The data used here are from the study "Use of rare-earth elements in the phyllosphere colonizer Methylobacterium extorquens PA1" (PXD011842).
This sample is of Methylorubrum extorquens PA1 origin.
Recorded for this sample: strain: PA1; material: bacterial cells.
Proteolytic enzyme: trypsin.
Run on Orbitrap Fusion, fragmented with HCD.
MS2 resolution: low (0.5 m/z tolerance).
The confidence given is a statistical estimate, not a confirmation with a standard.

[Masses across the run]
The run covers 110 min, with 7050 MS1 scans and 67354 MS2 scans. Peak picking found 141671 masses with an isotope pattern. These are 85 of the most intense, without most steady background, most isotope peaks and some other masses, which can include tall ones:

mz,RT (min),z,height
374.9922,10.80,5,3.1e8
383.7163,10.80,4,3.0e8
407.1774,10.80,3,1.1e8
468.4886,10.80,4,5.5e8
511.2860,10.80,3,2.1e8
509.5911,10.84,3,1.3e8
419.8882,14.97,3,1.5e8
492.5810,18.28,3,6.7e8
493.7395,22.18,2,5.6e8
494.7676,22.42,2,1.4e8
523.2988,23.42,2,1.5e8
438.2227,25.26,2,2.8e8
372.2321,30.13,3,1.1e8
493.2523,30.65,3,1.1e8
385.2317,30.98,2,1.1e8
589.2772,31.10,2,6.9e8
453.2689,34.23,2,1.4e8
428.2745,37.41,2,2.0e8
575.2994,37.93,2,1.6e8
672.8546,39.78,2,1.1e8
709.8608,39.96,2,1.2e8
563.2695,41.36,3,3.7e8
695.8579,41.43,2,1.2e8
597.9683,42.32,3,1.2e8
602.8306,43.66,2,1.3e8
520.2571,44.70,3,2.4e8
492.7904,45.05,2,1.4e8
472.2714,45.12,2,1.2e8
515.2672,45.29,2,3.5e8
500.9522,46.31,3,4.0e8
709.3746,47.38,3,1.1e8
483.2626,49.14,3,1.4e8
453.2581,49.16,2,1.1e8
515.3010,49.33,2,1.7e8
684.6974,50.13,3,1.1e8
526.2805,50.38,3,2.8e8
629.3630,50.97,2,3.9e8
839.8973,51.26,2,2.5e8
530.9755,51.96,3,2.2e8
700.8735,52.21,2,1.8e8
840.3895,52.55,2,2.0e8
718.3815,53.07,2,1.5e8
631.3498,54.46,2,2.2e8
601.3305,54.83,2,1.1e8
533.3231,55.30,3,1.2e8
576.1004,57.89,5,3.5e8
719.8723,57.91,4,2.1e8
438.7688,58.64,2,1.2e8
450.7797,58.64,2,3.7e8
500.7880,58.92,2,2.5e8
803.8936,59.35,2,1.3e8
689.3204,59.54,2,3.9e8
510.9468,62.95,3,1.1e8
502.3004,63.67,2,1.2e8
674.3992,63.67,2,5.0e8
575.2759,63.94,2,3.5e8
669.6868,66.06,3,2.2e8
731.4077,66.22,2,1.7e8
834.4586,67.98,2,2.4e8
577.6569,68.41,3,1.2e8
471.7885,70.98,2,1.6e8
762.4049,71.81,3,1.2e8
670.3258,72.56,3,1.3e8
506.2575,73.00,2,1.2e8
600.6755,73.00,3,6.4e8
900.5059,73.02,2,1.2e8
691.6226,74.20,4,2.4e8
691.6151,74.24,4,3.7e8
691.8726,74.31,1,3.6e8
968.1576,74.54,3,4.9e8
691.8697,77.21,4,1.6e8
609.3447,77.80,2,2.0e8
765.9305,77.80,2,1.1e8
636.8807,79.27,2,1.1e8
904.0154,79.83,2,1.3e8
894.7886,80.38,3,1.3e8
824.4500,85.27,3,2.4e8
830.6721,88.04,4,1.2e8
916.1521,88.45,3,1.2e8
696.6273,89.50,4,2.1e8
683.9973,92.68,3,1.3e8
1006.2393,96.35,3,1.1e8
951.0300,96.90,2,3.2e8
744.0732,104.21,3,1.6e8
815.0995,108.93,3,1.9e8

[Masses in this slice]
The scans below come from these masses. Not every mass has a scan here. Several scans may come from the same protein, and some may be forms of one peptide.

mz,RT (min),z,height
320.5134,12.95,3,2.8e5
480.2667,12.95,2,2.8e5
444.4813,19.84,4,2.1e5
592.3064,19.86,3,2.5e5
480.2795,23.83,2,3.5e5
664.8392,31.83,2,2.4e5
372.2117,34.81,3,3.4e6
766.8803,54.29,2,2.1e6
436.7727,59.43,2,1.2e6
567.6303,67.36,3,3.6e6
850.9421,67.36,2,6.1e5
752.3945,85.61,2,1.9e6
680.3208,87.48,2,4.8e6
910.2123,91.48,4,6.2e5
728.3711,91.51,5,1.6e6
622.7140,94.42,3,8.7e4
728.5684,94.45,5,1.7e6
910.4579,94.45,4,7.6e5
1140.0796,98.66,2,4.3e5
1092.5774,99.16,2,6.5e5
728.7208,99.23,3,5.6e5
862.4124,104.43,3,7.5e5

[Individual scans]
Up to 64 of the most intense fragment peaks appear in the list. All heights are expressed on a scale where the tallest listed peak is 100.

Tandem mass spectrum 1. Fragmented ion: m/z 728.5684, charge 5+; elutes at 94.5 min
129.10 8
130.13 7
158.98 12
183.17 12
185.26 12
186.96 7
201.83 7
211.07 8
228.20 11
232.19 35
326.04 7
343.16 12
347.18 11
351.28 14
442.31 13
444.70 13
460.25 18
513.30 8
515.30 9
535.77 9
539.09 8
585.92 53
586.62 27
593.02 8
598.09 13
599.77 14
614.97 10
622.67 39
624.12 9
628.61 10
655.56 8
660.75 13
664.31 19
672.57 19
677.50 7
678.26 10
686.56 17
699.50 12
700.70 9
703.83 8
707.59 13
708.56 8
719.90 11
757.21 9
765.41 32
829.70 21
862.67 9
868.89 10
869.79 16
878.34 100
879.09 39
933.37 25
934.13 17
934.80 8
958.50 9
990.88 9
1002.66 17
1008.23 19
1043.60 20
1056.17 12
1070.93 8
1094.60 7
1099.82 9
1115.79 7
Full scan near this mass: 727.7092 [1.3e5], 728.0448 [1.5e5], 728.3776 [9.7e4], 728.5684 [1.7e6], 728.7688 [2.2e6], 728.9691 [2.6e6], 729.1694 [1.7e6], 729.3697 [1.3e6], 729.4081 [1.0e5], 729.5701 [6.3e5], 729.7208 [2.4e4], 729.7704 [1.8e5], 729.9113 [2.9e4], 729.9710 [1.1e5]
Candidate peptides:
#1 LNDAGVWHYWQIAAMQPEDVAKLDADLKLN[Deamidated]GR (confidence 98%)
Source protein: Small ribosomal subunit protein uS2 (rpsB, A9W4G3, Methylorubrum extorquens)
Fragment ions: y2+ (232.19) | y3+ (347.18) | y4+ (460.25) | y6++ (351.28) | y9+ (1002.66) | y10+ (1115.79) | y13++ (707.59) | y14++ (765.41) | y15++ (829.70) | y16++ (878.34) | y16+++ (585.92) | y17+++ (628.61) | y21+++ (757.21) | y29+++ (1099.82) | b2+ (228.20) | b3+ (343.16) | b18++ (1056.17) | y4-H2O+ (442.31) | b2-NH3+ (211.07) | b3-NH3+ (326.04) | y11++ or y17-H2O+++ (622.67) | Imm-W (158.98)

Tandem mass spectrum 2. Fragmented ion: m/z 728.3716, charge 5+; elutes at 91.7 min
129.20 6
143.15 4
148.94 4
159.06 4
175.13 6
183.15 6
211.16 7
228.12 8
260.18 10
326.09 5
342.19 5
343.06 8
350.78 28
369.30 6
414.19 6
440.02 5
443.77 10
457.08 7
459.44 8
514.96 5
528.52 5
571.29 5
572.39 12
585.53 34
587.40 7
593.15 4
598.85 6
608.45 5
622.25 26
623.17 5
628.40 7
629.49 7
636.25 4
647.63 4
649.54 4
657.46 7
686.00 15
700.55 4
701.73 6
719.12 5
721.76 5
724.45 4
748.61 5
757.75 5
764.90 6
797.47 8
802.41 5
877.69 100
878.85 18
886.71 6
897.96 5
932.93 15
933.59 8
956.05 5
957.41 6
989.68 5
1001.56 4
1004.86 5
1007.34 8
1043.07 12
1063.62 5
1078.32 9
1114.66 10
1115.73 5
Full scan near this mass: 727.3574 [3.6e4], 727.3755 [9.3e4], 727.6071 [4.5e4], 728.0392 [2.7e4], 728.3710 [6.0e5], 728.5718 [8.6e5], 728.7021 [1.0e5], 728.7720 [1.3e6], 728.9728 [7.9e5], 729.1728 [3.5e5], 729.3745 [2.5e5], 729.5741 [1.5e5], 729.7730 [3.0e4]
Candidate peptides:
#1 LNDAGVWHYWQIAAMQPEDVAKLDADLKLNGR (confidence 99%)
Source protein: Small ribosomal subunit protein uS2 (rpsB, A9W4G3, Methylorubrum extorquens)
Fragment ions: y1+ (175.13) | y4+ (459.44) | y5+ (587.40) | y6+ (700.55) | y6++ (350.78) | y8++ (443.77) | y9+ (1001.56) | y10+ (1114.66) | y12++ (657.46) | y16++ (877.69) | y16+++ (585.53) | y20++ (1078.32) | b2+ (228.12) | b4+ (414.19) | b11++ (686.00) | y7-H2O+ (797.47) | b2-NH3+ (211.16) | y17-NH3++ or y17-H2O++ (932.93) | Imm-W (159.06) | y10+ M+1 (1115.73)

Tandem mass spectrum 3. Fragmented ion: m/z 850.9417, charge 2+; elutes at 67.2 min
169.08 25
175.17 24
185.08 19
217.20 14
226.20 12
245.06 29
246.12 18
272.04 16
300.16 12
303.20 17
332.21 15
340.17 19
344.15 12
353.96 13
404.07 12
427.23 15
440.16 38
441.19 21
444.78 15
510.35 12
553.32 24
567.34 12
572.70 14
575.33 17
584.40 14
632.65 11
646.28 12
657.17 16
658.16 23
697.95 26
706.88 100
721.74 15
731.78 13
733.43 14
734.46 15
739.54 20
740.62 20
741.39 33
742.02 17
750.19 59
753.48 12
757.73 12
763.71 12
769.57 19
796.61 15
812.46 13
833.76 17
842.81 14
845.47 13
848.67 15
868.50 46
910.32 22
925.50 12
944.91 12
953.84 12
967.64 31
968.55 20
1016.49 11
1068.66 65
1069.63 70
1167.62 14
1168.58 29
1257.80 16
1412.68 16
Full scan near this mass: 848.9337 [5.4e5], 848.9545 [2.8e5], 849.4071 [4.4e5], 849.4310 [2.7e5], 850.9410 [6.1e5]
Candidate peptides:
#1 TTSPFVTVEWLHQR (confidence 99%)
Source protein: 3-mercaptopyruvate sulfurtransferase (sseA, A0A2N9ARF7, Methylorubrum extorquens)
Fragment ions: y2+ (303.20) | y3+ (440.16) | y4+ (553.32) | y5+ (739.54) | y6+ (868.50) | y7+ (967.64) | y8+ (1068.66) | y9+ (1167.62) | y9++ (584.40) | y10++ (658.16) | y12++ (750.19) | b7+ (734.46) | b2-H2O+ (185.08) | y1+ or a2+ (175.17) | y7+ M+1 (968.55)

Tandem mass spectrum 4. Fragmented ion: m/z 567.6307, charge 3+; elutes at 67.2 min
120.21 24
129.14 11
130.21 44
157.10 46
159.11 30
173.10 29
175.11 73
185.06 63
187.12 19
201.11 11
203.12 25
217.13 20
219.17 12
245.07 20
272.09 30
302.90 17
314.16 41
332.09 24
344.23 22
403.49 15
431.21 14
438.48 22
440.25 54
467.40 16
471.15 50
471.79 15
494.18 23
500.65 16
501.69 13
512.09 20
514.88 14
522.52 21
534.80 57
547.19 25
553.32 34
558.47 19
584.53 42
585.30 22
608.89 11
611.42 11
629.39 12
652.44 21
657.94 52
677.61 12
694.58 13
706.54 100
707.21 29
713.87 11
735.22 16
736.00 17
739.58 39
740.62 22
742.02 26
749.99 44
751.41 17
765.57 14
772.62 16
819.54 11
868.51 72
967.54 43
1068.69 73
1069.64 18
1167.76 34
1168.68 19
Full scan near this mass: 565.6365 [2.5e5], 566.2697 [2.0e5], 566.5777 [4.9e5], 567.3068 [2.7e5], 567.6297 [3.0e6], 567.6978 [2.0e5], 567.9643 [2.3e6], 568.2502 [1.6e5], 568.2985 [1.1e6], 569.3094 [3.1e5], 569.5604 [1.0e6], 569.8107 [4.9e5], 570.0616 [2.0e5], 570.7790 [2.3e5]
Same neutral mass as scan 3, in a different charge state and at about the same time. Recurring here: scan 3's y5+, y6+, y7+, y8+, y9+, y9++, y10++ and y12++.
Candidate peptides:
#1 TTSPFVTVEWLHQR (confidence 99%)
Source protein: 3-mercaptopyruvate sulfurtransferase (sseA, A0A2N9ARF7, Methylorubrum extorquens)
Fragment ions: y1+ (175.11) | y3+ (440.25) | y4+ (553.32) | y5+ (739.58) | y6+ (868.51) | y7+ (967.54) | y8+ (1068.69) | y8++ (534.80) | y9+ (1167.76) | y9++ (584.53) | y10++ (657.94) | y11++ (706.54) | y12++ (749.99) | b2+ (203.12) | y1-H2O+ (157.10) | Imm-F (120.21) | Imm-W (159.11) | y5+ M+1 (740.62) | y8+ M+1 (1069.64) | y9+ M+1 (1168.68)

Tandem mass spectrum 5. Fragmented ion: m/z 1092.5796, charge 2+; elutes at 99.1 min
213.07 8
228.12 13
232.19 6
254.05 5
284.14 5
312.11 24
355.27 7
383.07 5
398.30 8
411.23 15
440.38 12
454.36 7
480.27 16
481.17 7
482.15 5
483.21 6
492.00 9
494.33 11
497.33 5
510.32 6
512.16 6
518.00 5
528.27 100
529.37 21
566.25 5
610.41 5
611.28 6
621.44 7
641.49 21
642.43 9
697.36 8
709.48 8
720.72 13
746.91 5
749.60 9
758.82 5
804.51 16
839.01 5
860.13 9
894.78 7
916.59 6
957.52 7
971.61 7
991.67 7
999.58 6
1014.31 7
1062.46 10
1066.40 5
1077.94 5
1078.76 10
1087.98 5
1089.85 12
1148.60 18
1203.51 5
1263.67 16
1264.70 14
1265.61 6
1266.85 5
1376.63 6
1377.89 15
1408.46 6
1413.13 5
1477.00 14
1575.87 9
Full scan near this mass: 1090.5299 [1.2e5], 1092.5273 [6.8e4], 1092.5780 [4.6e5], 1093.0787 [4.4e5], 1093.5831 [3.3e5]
Candidate peptides:
#1 LNAPDVVVLDASWYLPAQGR (confidence 99%)
Source protein: 3-mercaptopyruvate sulfurtransferase (sseA, A0A2N9ARF7, Methylorubrum extorquens)
Fragment ions: y2+ (232.19) | y5+ (528.27) | y6+ (641.49) | y7+ (804.51) | y10+ (1148.60) | y11+ (1263.67) | y12+ (1376.63) | b2+ (228.12) | b6+ (610.41) | b7+ (709.48) | y5-H2O+ (510.32) | b5-NH3+ (494.33) | a5+ (483.21) | y5+ M+1 (529.37) | y6+ M+1 (642.43) | y11+ M+1 (1264.70)

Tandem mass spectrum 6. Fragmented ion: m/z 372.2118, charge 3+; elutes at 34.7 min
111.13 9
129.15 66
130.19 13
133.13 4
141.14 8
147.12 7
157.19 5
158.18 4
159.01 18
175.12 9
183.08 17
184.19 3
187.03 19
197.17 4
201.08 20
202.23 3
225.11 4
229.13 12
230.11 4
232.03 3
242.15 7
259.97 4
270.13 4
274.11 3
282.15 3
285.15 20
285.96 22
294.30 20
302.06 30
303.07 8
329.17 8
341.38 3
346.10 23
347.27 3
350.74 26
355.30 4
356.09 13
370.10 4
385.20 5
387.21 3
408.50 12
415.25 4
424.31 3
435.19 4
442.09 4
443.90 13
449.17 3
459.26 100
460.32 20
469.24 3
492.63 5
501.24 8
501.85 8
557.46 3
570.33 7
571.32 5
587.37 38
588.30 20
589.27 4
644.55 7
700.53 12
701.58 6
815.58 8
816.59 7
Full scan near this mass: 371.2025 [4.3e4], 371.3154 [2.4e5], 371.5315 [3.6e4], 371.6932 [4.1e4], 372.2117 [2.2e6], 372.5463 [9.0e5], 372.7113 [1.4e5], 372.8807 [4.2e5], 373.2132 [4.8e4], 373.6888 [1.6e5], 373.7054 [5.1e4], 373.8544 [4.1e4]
Relative to scan 2, this peptide measures about 2523.21 Da lighter. Recurring here: scan 2's y1+, y4+, y5+, y6+, y6++ and y8++.
Candidate peptides:
#1 LDADLKLNGR (confidence 99%)
Source protein: Small ribosomal subunit protein uS2 (rpsB, A9W4G3, Methylorubrum extorquens)
Fragment ions: y1+ (175.12) | y3+ (346.10) | y4+ (459.26) | y5+ (587.37) | y5++ (294.30) | y6+ (700.53) | y6++ (350.74) | y7+ (815.58) | y7++ (408.50) | y8++ (443.90) | y9++ (501.24) | b2+ (229.13) | b4+ (415.25) | b7++ (385.20) | b3-H2O+ (282.15) | a2+ (201.08) | y4+ M+1 (460.32) | y6+ M+1 (701.58)

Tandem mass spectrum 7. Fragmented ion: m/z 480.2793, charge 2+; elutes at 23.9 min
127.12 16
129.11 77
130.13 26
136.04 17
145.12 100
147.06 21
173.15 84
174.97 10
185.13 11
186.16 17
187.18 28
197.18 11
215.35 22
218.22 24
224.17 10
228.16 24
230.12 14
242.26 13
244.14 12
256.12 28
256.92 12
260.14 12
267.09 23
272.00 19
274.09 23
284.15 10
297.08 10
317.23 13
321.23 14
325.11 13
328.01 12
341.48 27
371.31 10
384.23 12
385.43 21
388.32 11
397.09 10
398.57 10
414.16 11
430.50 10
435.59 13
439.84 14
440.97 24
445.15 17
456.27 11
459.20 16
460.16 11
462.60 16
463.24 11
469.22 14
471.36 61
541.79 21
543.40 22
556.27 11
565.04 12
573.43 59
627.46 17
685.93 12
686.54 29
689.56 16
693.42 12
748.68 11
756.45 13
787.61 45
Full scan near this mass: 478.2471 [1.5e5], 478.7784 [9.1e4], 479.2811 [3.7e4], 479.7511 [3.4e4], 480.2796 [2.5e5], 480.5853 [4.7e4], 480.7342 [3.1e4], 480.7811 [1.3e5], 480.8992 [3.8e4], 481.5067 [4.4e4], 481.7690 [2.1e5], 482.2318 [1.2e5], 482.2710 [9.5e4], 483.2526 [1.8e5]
Candidate peptides:
#1 TATLNAAVAK (confidence 99%)
Source protein: ATPase (KEC54_26520, A0AAX3WGS0, Methylorubrum extorquens)
Fragment ions: y1+ (147.06) | y2+ (218.22) | y3+ (317.23) | y4+ (388.32) | y5+ (459.20) | y6+ (573.43) | y7+ (686.54) | y8+ (787.61) | b2+ (173.15) | b3+ (274.09) | y1-H2O+ (129.11) | y4-NH3+ (371.31) | b3-H2O+ (256.12) | a2+ (145.12) | prec-H2O++ (471.36)

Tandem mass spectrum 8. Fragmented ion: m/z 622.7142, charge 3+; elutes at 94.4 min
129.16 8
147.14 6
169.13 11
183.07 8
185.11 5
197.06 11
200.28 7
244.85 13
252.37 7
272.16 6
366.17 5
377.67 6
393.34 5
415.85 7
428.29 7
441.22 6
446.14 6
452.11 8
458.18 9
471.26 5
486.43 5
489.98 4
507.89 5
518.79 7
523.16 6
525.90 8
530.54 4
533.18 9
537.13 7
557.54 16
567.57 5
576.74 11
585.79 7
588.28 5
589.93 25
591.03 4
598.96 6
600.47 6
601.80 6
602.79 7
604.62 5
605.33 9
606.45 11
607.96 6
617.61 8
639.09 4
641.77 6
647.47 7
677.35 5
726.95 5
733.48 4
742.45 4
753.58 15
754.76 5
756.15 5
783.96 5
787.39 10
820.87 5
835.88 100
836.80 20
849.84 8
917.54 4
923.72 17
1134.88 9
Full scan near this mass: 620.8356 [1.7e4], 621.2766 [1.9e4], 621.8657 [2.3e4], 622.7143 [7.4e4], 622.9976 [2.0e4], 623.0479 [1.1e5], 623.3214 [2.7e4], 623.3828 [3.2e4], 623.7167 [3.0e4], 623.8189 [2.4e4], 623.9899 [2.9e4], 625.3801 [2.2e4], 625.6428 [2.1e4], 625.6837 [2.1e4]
Candidate peptides:
#1 VPPPLTQPLGLFAFLKK (confidence 99%)
Source protein: Cytochrome P450 (KEC54_15010, A0AAX3WCG9, Methylorubrum extorquens)
Fragment ions: y1+ (147.14) | y5+ (606.45) | y6+ (753.58) | y8+ (923.72) | y10++ (567.57) | y15++ (835.88) | y16+++ (589.93) | b2+ (197.06) | b6+ (605.33) | b7+ (733.48) | b5-H2O+ (486.43) | a2+ (169.13) | b11++ or y15+++ (557.54) | y14++ or b15-H2O++ (787.39) | y6+ M+1 (754.76)

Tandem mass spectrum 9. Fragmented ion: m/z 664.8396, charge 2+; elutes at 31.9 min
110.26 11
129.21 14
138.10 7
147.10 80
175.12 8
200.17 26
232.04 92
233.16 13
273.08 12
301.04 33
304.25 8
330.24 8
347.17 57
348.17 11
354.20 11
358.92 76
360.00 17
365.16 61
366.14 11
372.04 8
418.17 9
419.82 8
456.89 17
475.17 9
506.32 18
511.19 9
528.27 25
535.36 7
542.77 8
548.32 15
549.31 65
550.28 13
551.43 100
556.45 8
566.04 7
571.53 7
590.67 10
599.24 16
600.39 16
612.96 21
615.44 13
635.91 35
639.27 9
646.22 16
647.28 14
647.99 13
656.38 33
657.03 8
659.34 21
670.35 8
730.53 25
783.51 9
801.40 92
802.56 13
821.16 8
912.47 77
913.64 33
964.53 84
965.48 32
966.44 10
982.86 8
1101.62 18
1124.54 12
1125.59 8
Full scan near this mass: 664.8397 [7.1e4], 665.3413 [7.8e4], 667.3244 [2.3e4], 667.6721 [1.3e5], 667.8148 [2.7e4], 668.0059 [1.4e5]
Candidate peptides:
#1 NLHYAALQAN[Deamidated]GR (confidence 95%)
Source protein: 3-mercaptopyruvate sulfurtransferase (sseA, A0A2N9ARF7, Methylorubrum extorquens)
Fragment ions: y1+ (175.12) | y2+ (232.04) | y3+ (347.17) | y4+ (418.17) | y6+ (659.34) | y7+ (730.53) | y8+ (801.40) | y9+ (964.53) | y10+ (1101.62) | y10++ (551.43) | b3+ (365.16) | b4+ (528.27) | b5+ (599.24) | b6+ (670.35) | b7+ (783.51) | b10++ (549.31) | b4-NH3+ (511.19) | a2+ (200.17) | y6++ or y3-NH3+ (330.24) | b3+ M+1 (366.14) | y8+ M+1 (802.56) | y9+ M+1 (965.48)

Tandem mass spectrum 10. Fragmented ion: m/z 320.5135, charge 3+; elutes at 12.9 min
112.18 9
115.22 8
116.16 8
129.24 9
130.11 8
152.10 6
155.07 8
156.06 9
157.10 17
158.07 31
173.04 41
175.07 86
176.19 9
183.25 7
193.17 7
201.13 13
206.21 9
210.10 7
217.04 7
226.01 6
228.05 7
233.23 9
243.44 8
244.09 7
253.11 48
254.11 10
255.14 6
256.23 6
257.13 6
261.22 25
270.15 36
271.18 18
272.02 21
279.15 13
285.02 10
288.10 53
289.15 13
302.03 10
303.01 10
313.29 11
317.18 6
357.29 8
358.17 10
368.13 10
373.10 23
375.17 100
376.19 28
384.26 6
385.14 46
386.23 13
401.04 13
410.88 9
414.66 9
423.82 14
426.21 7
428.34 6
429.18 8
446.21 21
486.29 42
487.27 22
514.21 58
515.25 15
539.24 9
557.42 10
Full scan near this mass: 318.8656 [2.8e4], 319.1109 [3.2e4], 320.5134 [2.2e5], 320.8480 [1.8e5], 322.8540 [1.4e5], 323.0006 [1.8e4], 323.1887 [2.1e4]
Candidate peptides:
#1 LRDEASLR (confidence 98%)
Source protein: 3-mercaptopyruvate sulfurtransferase (sseA, A0A2N9ARF7, Methylorubrum extorquens)
Fragment ions: y1+ (175.07) | y2+ (288.10) | y3+ (375.17) | y4+ (446.21) | y7++ (423.82) | b2+ (270.15) | b3+ (385.14) | b3++ (193.17) | b4+ (514.21) | y1-H2O+ (157.10) | y1-NH3+ (158.07) | y3-NH3+ (358.17) | b2-NH3+ (253.11) | b3-NH3+ (368.13) | y3+ M+1 (376.19) | b3+ M+1 (386.23) | b4+ M+1 (515.25)

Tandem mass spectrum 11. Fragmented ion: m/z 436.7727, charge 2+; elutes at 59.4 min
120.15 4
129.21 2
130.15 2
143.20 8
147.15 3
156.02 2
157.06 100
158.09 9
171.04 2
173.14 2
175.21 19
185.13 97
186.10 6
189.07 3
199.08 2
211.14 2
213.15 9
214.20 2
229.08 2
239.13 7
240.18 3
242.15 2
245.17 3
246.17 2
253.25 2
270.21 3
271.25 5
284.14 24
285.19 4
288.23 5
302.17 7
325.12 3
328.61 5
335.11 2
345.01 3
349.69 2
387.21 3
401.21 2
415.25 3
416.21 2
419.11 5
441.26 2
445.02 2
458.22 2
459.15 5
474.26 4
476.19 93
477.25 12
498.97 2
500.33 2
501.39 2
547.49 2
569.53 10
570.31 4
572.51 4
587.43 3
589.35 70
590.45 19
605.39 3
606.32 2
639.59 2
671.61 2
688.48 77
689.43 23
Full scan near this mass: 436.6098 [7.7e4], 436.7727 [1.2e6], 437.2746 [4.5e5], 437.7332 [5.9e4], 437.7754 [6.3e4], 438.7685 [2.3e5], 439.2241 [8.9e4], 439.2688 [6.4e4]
Candidate peptides:
#1 AIVIGMLR (confidence 99%)
Source protein: RsmB/NOP family class I SAM-dependent RNA methyltransferase (KEC54_16365, A0AAX3W9R4, Methylorubrum extorquens)
Fragment ions: y1+ (175.21) | y2+ (288.23) | y3+ (419.11) | y4+ (476.19) | y5+ (589.35) | y6+ (688.48) | b2+ (185.13) | b3+ (284.14) | y2-H2O+ (270.21) | y2-NH3+ (271.25) | a2+ (157.06) | y4+ M+1 (477.25) | y5+ M+1 (590.45) | y6+ M+1 (689.43)

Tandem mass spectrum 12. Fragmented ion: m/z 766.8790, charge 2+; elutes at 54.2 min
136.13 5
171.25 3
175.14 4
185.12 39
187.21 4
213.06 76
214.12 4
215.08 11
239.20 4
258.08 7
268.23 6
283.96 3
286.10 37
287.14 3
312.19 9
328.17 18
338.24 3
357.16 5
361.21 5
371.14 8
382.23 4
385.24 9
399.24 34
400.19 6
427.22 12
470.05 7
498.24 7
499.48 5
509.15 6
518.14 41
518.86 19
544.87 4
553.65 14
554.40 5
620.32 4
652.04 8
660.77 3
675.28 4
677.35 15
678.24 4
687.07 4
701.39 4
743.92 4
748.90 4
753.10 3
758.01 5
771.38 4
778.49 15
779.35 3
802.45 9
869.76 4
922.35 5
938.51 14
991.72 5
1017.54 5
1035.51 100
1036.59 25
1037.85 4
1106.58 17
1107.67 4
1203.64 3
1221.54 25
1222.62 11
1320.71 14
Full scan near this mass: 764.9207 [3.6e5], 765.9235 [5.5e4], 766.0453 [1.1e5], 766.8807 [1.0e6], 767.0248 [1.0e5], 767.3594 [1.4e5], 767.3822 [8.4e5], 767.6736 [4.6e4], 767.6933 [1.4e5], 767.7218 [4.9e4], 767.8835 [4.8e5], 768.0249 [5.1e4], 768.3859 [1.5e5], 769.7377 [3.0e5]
Candidate peptides:
#1 VLVDAPC[Carbamidomethyl]TGTGTWR (confidence 99%)
Source protein: RsmB/NOP family class I SAM-dependent RNA methyltransferase (KEC54_16365, A0AAX3W9R4, Methylorubrum extorquens)
Fragment ions: y1+ (175.14) | y2+ (361.21) | y5+ (620.32) | y6+ (677.35) | y7+ (778.49) | y8+ (938.51) | y9+ (1035.51) | y9++ (518.14) | y10+ (1106.58) | y10++ (553.65) | y11+ (1221.54) | y12+ (1320.71) | y12++ (660.77) | b2+ (213.06) | b3+ (312.19) | b4+ (427.22) | b5+ (498.24) | y9-H2O+ (1017.54) | y11-H2O+ (1203.64) | a2+ (185.12) | a4+ (399.24) | prec-H2O++ (758.01) | y6+ M+1 (678.24) | y7+ M+1 (779.35) | y9+ M+1 (1036.59) | y10+ M+1 (1107.67) | y11+ M+1 (1222.62)

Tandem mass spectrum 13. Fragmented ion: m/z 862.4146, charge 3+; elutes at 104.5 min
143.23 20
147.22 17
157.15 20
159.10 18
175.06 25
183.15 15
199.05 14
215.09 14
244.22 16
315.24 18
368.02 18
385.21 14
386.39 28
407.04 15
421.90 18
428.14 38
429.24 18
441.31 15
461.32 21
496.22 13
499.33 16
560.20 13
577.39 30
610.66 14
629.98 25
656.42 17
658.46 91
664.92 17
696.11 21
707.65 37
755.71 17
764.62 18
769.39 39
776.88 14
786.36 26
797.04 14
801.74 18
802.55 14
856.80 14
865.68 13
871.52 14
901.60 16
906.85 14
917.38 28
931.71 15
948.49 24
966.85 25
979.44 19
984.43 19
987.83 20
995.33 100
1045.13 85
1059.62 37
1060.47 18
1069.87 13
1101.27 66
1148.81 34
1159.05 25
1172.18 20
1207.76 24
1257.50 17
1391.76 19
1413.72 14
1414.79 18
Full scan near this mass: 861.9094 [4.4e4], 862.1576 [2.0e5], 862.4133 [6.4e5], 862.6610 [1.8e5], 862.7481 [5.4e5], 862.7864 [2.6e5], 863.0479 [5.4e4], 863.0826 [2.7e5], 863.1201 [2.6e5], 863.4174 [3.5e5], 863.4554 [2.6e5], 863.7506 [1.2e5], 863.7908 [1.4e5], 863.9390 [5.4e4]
Candidate peptides:
#1 [Carbamyl]-LNDAGVWHYWQIAAMQPEDVAK (confidence 40%)
Source protein: Small ribosomal subunit protein uS2 (rpsB, A9W4G3, Methylorubrum extorquens), if the peptide is right
Fragment ions: y1+ (147.22) | y6+ (658.46) | y7+ (786.36) | y8+ (917.38) | y10+ (1059.62) | b1+ (157.15) | b3+ (386.39) | b11+ (1413.72) | b11++ (707.65) | y7-NH3+ (769.39) | b5-H2O+ (496.22) | prec-H2O+++ (856.80) | Imm-W (159.10) | y10+ M+1 (1060.47)

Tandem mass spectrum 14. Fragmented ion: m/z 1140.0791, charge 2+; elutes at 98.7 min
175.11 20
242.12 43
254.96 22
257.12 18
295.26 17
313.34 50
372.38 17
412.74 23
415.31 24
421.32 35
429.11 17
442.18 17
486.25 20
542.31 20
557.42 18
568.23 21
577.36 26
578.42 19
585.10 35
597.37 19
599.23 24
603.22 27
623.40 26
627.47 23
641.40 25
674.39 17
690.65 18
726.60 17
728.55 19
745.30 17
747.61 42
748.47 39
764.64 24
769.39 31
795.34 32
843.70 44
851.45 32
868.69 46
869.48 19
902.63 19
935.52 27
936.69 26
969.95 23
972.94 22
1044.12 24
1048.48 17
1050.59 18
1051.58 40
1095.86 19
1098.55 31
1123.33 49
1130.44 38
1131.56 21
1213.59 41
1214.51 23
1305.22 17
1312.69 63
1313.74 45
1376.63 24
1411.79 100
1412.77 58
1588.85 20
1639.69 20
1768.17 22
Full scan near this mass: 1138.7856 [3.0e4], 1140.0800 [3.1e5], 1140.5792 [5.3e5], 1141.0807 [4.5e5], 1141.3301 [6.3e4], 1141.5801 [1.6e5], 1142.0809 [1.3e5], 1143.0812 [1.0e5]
Candidate peptides:
#1 ALGVGDGAQVVVYDGMGLFSAPR (confidence 99%)
Source protein: 3-mercaptopyruvate sulfurtransferase (sseA, A0A2N9ARF7, Methylorubrum extorquens)
Fragment ions: y1+ (175.11) | y5+ (577.36) | y7+ (747.61) | y9+ (935.52) | y10+ (1050.59) | y11+ (1213.59) | y12+ (1312.69) | y13+ (1411.79) | y19++ (969.95) | b3+ (242.12) | b8+ (641.40) | b9+ (769.39) | b10+ (868.69) | b8-H2O+ (623.40) | b10-NH3+ (851.45) | a7+ (542.31) | y11+ M+1 (1214.51) | y12+ M+1 (1313.74) | y13+ M+1 (1412.77)

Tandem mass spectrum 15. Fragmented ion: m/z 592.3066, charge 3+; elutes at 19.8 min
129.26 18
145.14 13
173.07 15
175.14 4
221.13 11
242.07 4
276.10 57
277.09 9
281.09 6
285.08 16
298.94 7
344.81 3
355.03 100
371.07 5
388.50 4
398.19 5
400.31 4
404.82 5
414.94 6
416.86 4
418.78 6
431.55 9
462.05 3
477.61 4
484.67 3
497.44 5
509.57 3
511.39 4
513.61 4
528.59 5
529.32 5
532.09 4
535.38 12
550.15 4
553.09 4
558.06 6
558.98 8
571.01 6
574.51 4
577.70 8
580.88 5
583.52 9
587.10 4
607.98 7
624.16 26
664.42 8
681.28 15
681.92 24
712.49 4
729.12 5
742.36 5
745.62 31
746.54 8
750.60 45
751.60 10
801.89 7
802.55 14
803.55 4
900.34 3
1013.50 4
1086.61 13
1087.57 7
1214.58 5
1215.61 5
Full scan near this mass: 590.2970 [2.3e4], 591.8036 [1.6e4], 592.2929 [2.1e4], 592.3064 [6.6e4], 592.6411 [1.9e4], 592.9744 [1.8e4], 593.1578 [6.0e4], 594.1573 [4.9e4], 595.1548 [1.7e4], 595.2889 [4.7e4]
Candidate peptides:
#1 TALKDAQADRNSIDTR (confidence 99%)
Source protein: ATPase (KEC54_26520, A0AAX3WGS0, Methylorubrum extorquens)
Fragment ions: y1+ (175.14) | y2+ (276.10) | y7++ (431.55) | y11++ (624.16) | y12++ (681.28) | y13++ (745.62) | y14++ (801.89) | y15+++ (558.98) | b2+ (173.07) | b5+ (529.32) | b8++ (400.31) | b14++ (750.60) | b5-H2O+ (511.39) | a2+ (145.14) | y14+++ or b10++ (535.38)

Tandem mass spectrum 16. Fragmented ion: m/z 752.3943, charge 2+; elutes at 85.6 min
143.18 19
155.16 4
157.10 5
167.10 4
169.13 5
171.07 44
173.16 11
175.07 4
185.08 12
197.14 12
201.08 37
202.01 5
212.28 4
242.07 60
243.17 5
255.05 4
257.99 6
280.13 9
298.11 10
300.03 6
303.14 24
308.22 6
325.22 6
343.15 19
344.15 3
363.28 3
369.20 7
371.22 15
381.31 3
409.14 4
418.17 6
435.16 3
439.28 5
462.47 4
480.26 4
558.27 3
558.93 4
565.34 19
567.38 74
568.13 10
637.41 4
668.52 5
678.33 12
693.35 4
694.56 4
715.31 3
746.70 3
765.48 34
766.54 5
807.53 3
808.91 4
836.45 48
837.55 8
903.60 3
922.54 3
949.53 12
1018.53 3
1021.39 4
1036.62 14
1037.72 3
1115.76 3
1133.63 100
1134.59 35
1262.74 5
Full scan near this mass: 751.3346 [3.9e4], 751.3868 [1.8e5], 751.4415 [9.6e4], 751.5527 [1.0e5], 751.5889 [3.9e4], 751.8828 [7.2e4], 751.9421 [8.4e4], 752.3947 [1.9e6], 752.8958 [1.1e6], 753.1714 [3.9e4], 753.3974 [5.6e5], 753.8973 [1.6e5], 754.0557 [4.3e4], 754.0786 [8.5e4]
Candidate peptides:
#1 GLAEPSIASLFDGAR (confidence 99%)
Source protein: RsmB/NOP family class I SAM-dependent RNA methyltransferase (KEC54_16365, A0AAX3W9R4, Methylorubrum extorquens)
Fragment ions: y1+ (175.07) | y3+ (303.14) | y4+ (418.17) | y5+ (565.34) | y6+ (678.33) | y7+ (765.48) | y8+ (836.45) | y9+ (949.53) | y10+ (1036.62) | y11+ (1133.63) | y11++ (567.38) | y12+ (1262.74) | b2+ (171.07) | b3+ (242.07) | b4+ (371.22) | b7+ (668.52) | y1-H2O+ (157.10) | y10-H2O+ (1018.53) | a2+ (143.18) | a4+ (343.15) | y7+ M+1 (766.54) | y8+ M+1 (837.55) | y10+ M+1 (1037.72) | y11+ M+1 (1134.59)

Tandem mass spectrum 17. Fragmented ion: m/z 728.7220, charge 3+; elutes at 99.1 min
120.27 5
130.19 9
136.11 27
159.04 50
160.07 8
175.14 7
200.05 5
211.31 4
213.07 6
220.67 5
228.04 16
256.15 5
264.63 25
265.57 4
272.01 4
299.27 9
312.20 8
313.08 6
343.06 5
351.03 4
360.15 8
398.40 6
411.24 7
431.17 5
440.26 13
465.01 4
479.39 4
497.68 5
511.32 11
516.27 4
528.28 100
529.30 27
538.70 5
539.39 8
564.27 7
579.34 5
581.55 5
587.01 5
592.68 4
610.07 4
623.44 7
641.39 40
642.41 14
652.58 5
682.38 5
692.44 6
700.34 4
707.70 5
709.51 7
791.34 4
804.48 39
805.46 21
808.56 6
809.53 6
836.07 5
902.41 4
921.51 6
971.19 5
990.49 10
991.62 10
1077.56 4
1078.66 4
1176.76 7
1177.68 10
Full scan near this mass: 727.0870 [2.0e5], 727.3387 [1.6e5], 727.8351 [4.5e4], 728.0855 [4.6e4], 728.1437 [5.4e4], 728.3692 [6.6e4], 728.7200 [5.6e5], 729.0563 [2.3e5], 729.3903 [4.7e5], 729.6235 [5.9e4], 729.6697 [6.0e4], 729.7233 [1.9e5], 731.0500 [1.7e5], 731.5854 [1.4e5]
The same neutral mass as scan 5, at another charge and at about the same time. The peaks in common include scan 5's b2+, b7+, y5+, y6+ and y7+.
Candidate peptides:
#1 LNAPDVVVLDASWYLPAQGR (confidence 99%)
Source protein: 3-mercaptopyruvate sulfurtransferase (sseA, A0A2N9ARF7, Methylorubrum extorquens)
Fragment ions: y1+ (175.14) | y3+ (360.15) | y4+ (431.17) | y5+ (528.28) | y5++ (264.63) | y6+ (641.39) | y7+ (804.48) | y8+ (990.49) | y9+ (1077.56) | y9++ (539.39) | b2+ (228.04) | b3+ (299.27) | b7+ (709.51) | b8+ (808.56) | b9+ (921.51) | b7-NH3+ (692.44) | b12-NH3+ (1177.68) | b5+ or y5-NH3+ (511.32) | Imm-Y (136.11) | Imm-W (159.04) | y5+ M+1 (529.30) | y6+ M+1 (642.41) | y7+ M+1 (805.46)

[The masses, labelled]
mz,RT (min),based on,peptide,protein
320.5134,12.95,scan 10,LRDEASLR,sseA
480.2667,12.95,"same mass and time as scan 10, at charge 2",LRDEASLR,sseA
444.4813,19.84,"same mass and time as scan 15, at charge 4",TALKDAQADRNSIDTR,ATPase (A0AAX3WGS0)
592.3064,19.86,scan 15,TALKDAQADRNSIDTR,ATPase (A0AAX3WGS0)
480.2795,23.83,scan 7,TATLNAAVAK,ATPase (A0AAX3WGS0)
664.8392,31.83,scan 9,NLHYAALQAN[Deamidated]GR,sseA
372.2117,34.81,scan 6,LDADLKLNGR,rpsB
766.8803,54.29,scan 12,VLVDAPC[Carbamidomethyl]TGTGTWR,RsmB/NOP family class I SAM-dependent RNA methyltransferase (A0AAX3W9R4)
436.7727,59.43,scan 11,AIVIGMLR,RsmB/NOP family class I SAM-dependent RNA methyltransferase (A0AAX3W9R4)
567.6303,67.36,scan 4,TTSPFVTVEWLHQR,sseA
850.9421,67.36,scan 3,TTSPFVTVEWLHQR,sseA
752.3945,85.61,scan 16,GLAEPSIASLFDGAR,RsmB/NOP family class I SAM-dependent RNA methyltransferase (A0AAX3W9R4)
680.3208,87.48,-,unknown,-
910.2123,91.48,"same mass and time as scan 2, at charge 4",LNDAGVWHYWQIAAMQPEDVAKLDADLKLNGR,rpsB
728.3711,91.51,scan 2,LNDAGVWHYWQIAAMQPEDVAKLDADLKLNGR,rpsB
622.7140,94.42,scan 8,VPPPLTQPLGLFAFLKK,Cytochrome P450 (A0AAX3WCG9)
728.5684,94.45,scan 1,LNDAGVWHYWQIAAMQPEDVAKLDADLKLN[Deamidated]GR,rpsB
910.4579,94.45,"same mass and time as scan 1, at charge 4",LNDAGVWHYWQIAAMQPEDVAKLDADLKLN[Deamidated]GR,rpsB
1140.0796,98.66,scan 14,ALGVGDGAQVVVYDGMGLFSAPR,sseA
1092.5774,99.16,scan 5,LNAPDVVVLDASWYLPAQGR,sseA
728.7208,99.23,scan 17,LNAPDVVVLDASWYLPAQGR,sseA
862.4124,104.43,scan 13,[Carbamyl]-LNDAGVWHYWQIAAMQPEDVAK (only a guess),"rpsB, if the peptide is right"

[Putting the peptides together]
- Scans 1, 2 and 6: 2 peptides of Small ribosomal subunit protein uS2 (rpsB, A9W4G3, Methylorubrum extorquens). These scans cover residues 305-336 of its 355 residues. Scan 13 may belong here too.
- Scans 3, 4, 5, 9, 10, 14 and 17: 5 peptides of 3-mercaptopyruvate sulfurtransferase (sseA, A0A2N9ARF7, Methylorubrum extorquens). These scans cover residues 2-35, 80-102 and 201-220 of its 282 residues.
- Scans 7 and 15: 2 peptides of ATPase (KEC54_26520, A0AAX3WGS0, Methylorubrum extorquens). These scans cover residues 153-168 and 229-238 of its 412 residues.
- Scans 11, 12 and 16: 3 peptides of RsmB/NOP family class I SAM-dependent RNA methyltransferase (KEC54_16365, A0AAX3W9R4, Methylorubrum extorquens). These scans cover residues 91-98, 102-116 and 327-340 of its 449 residues.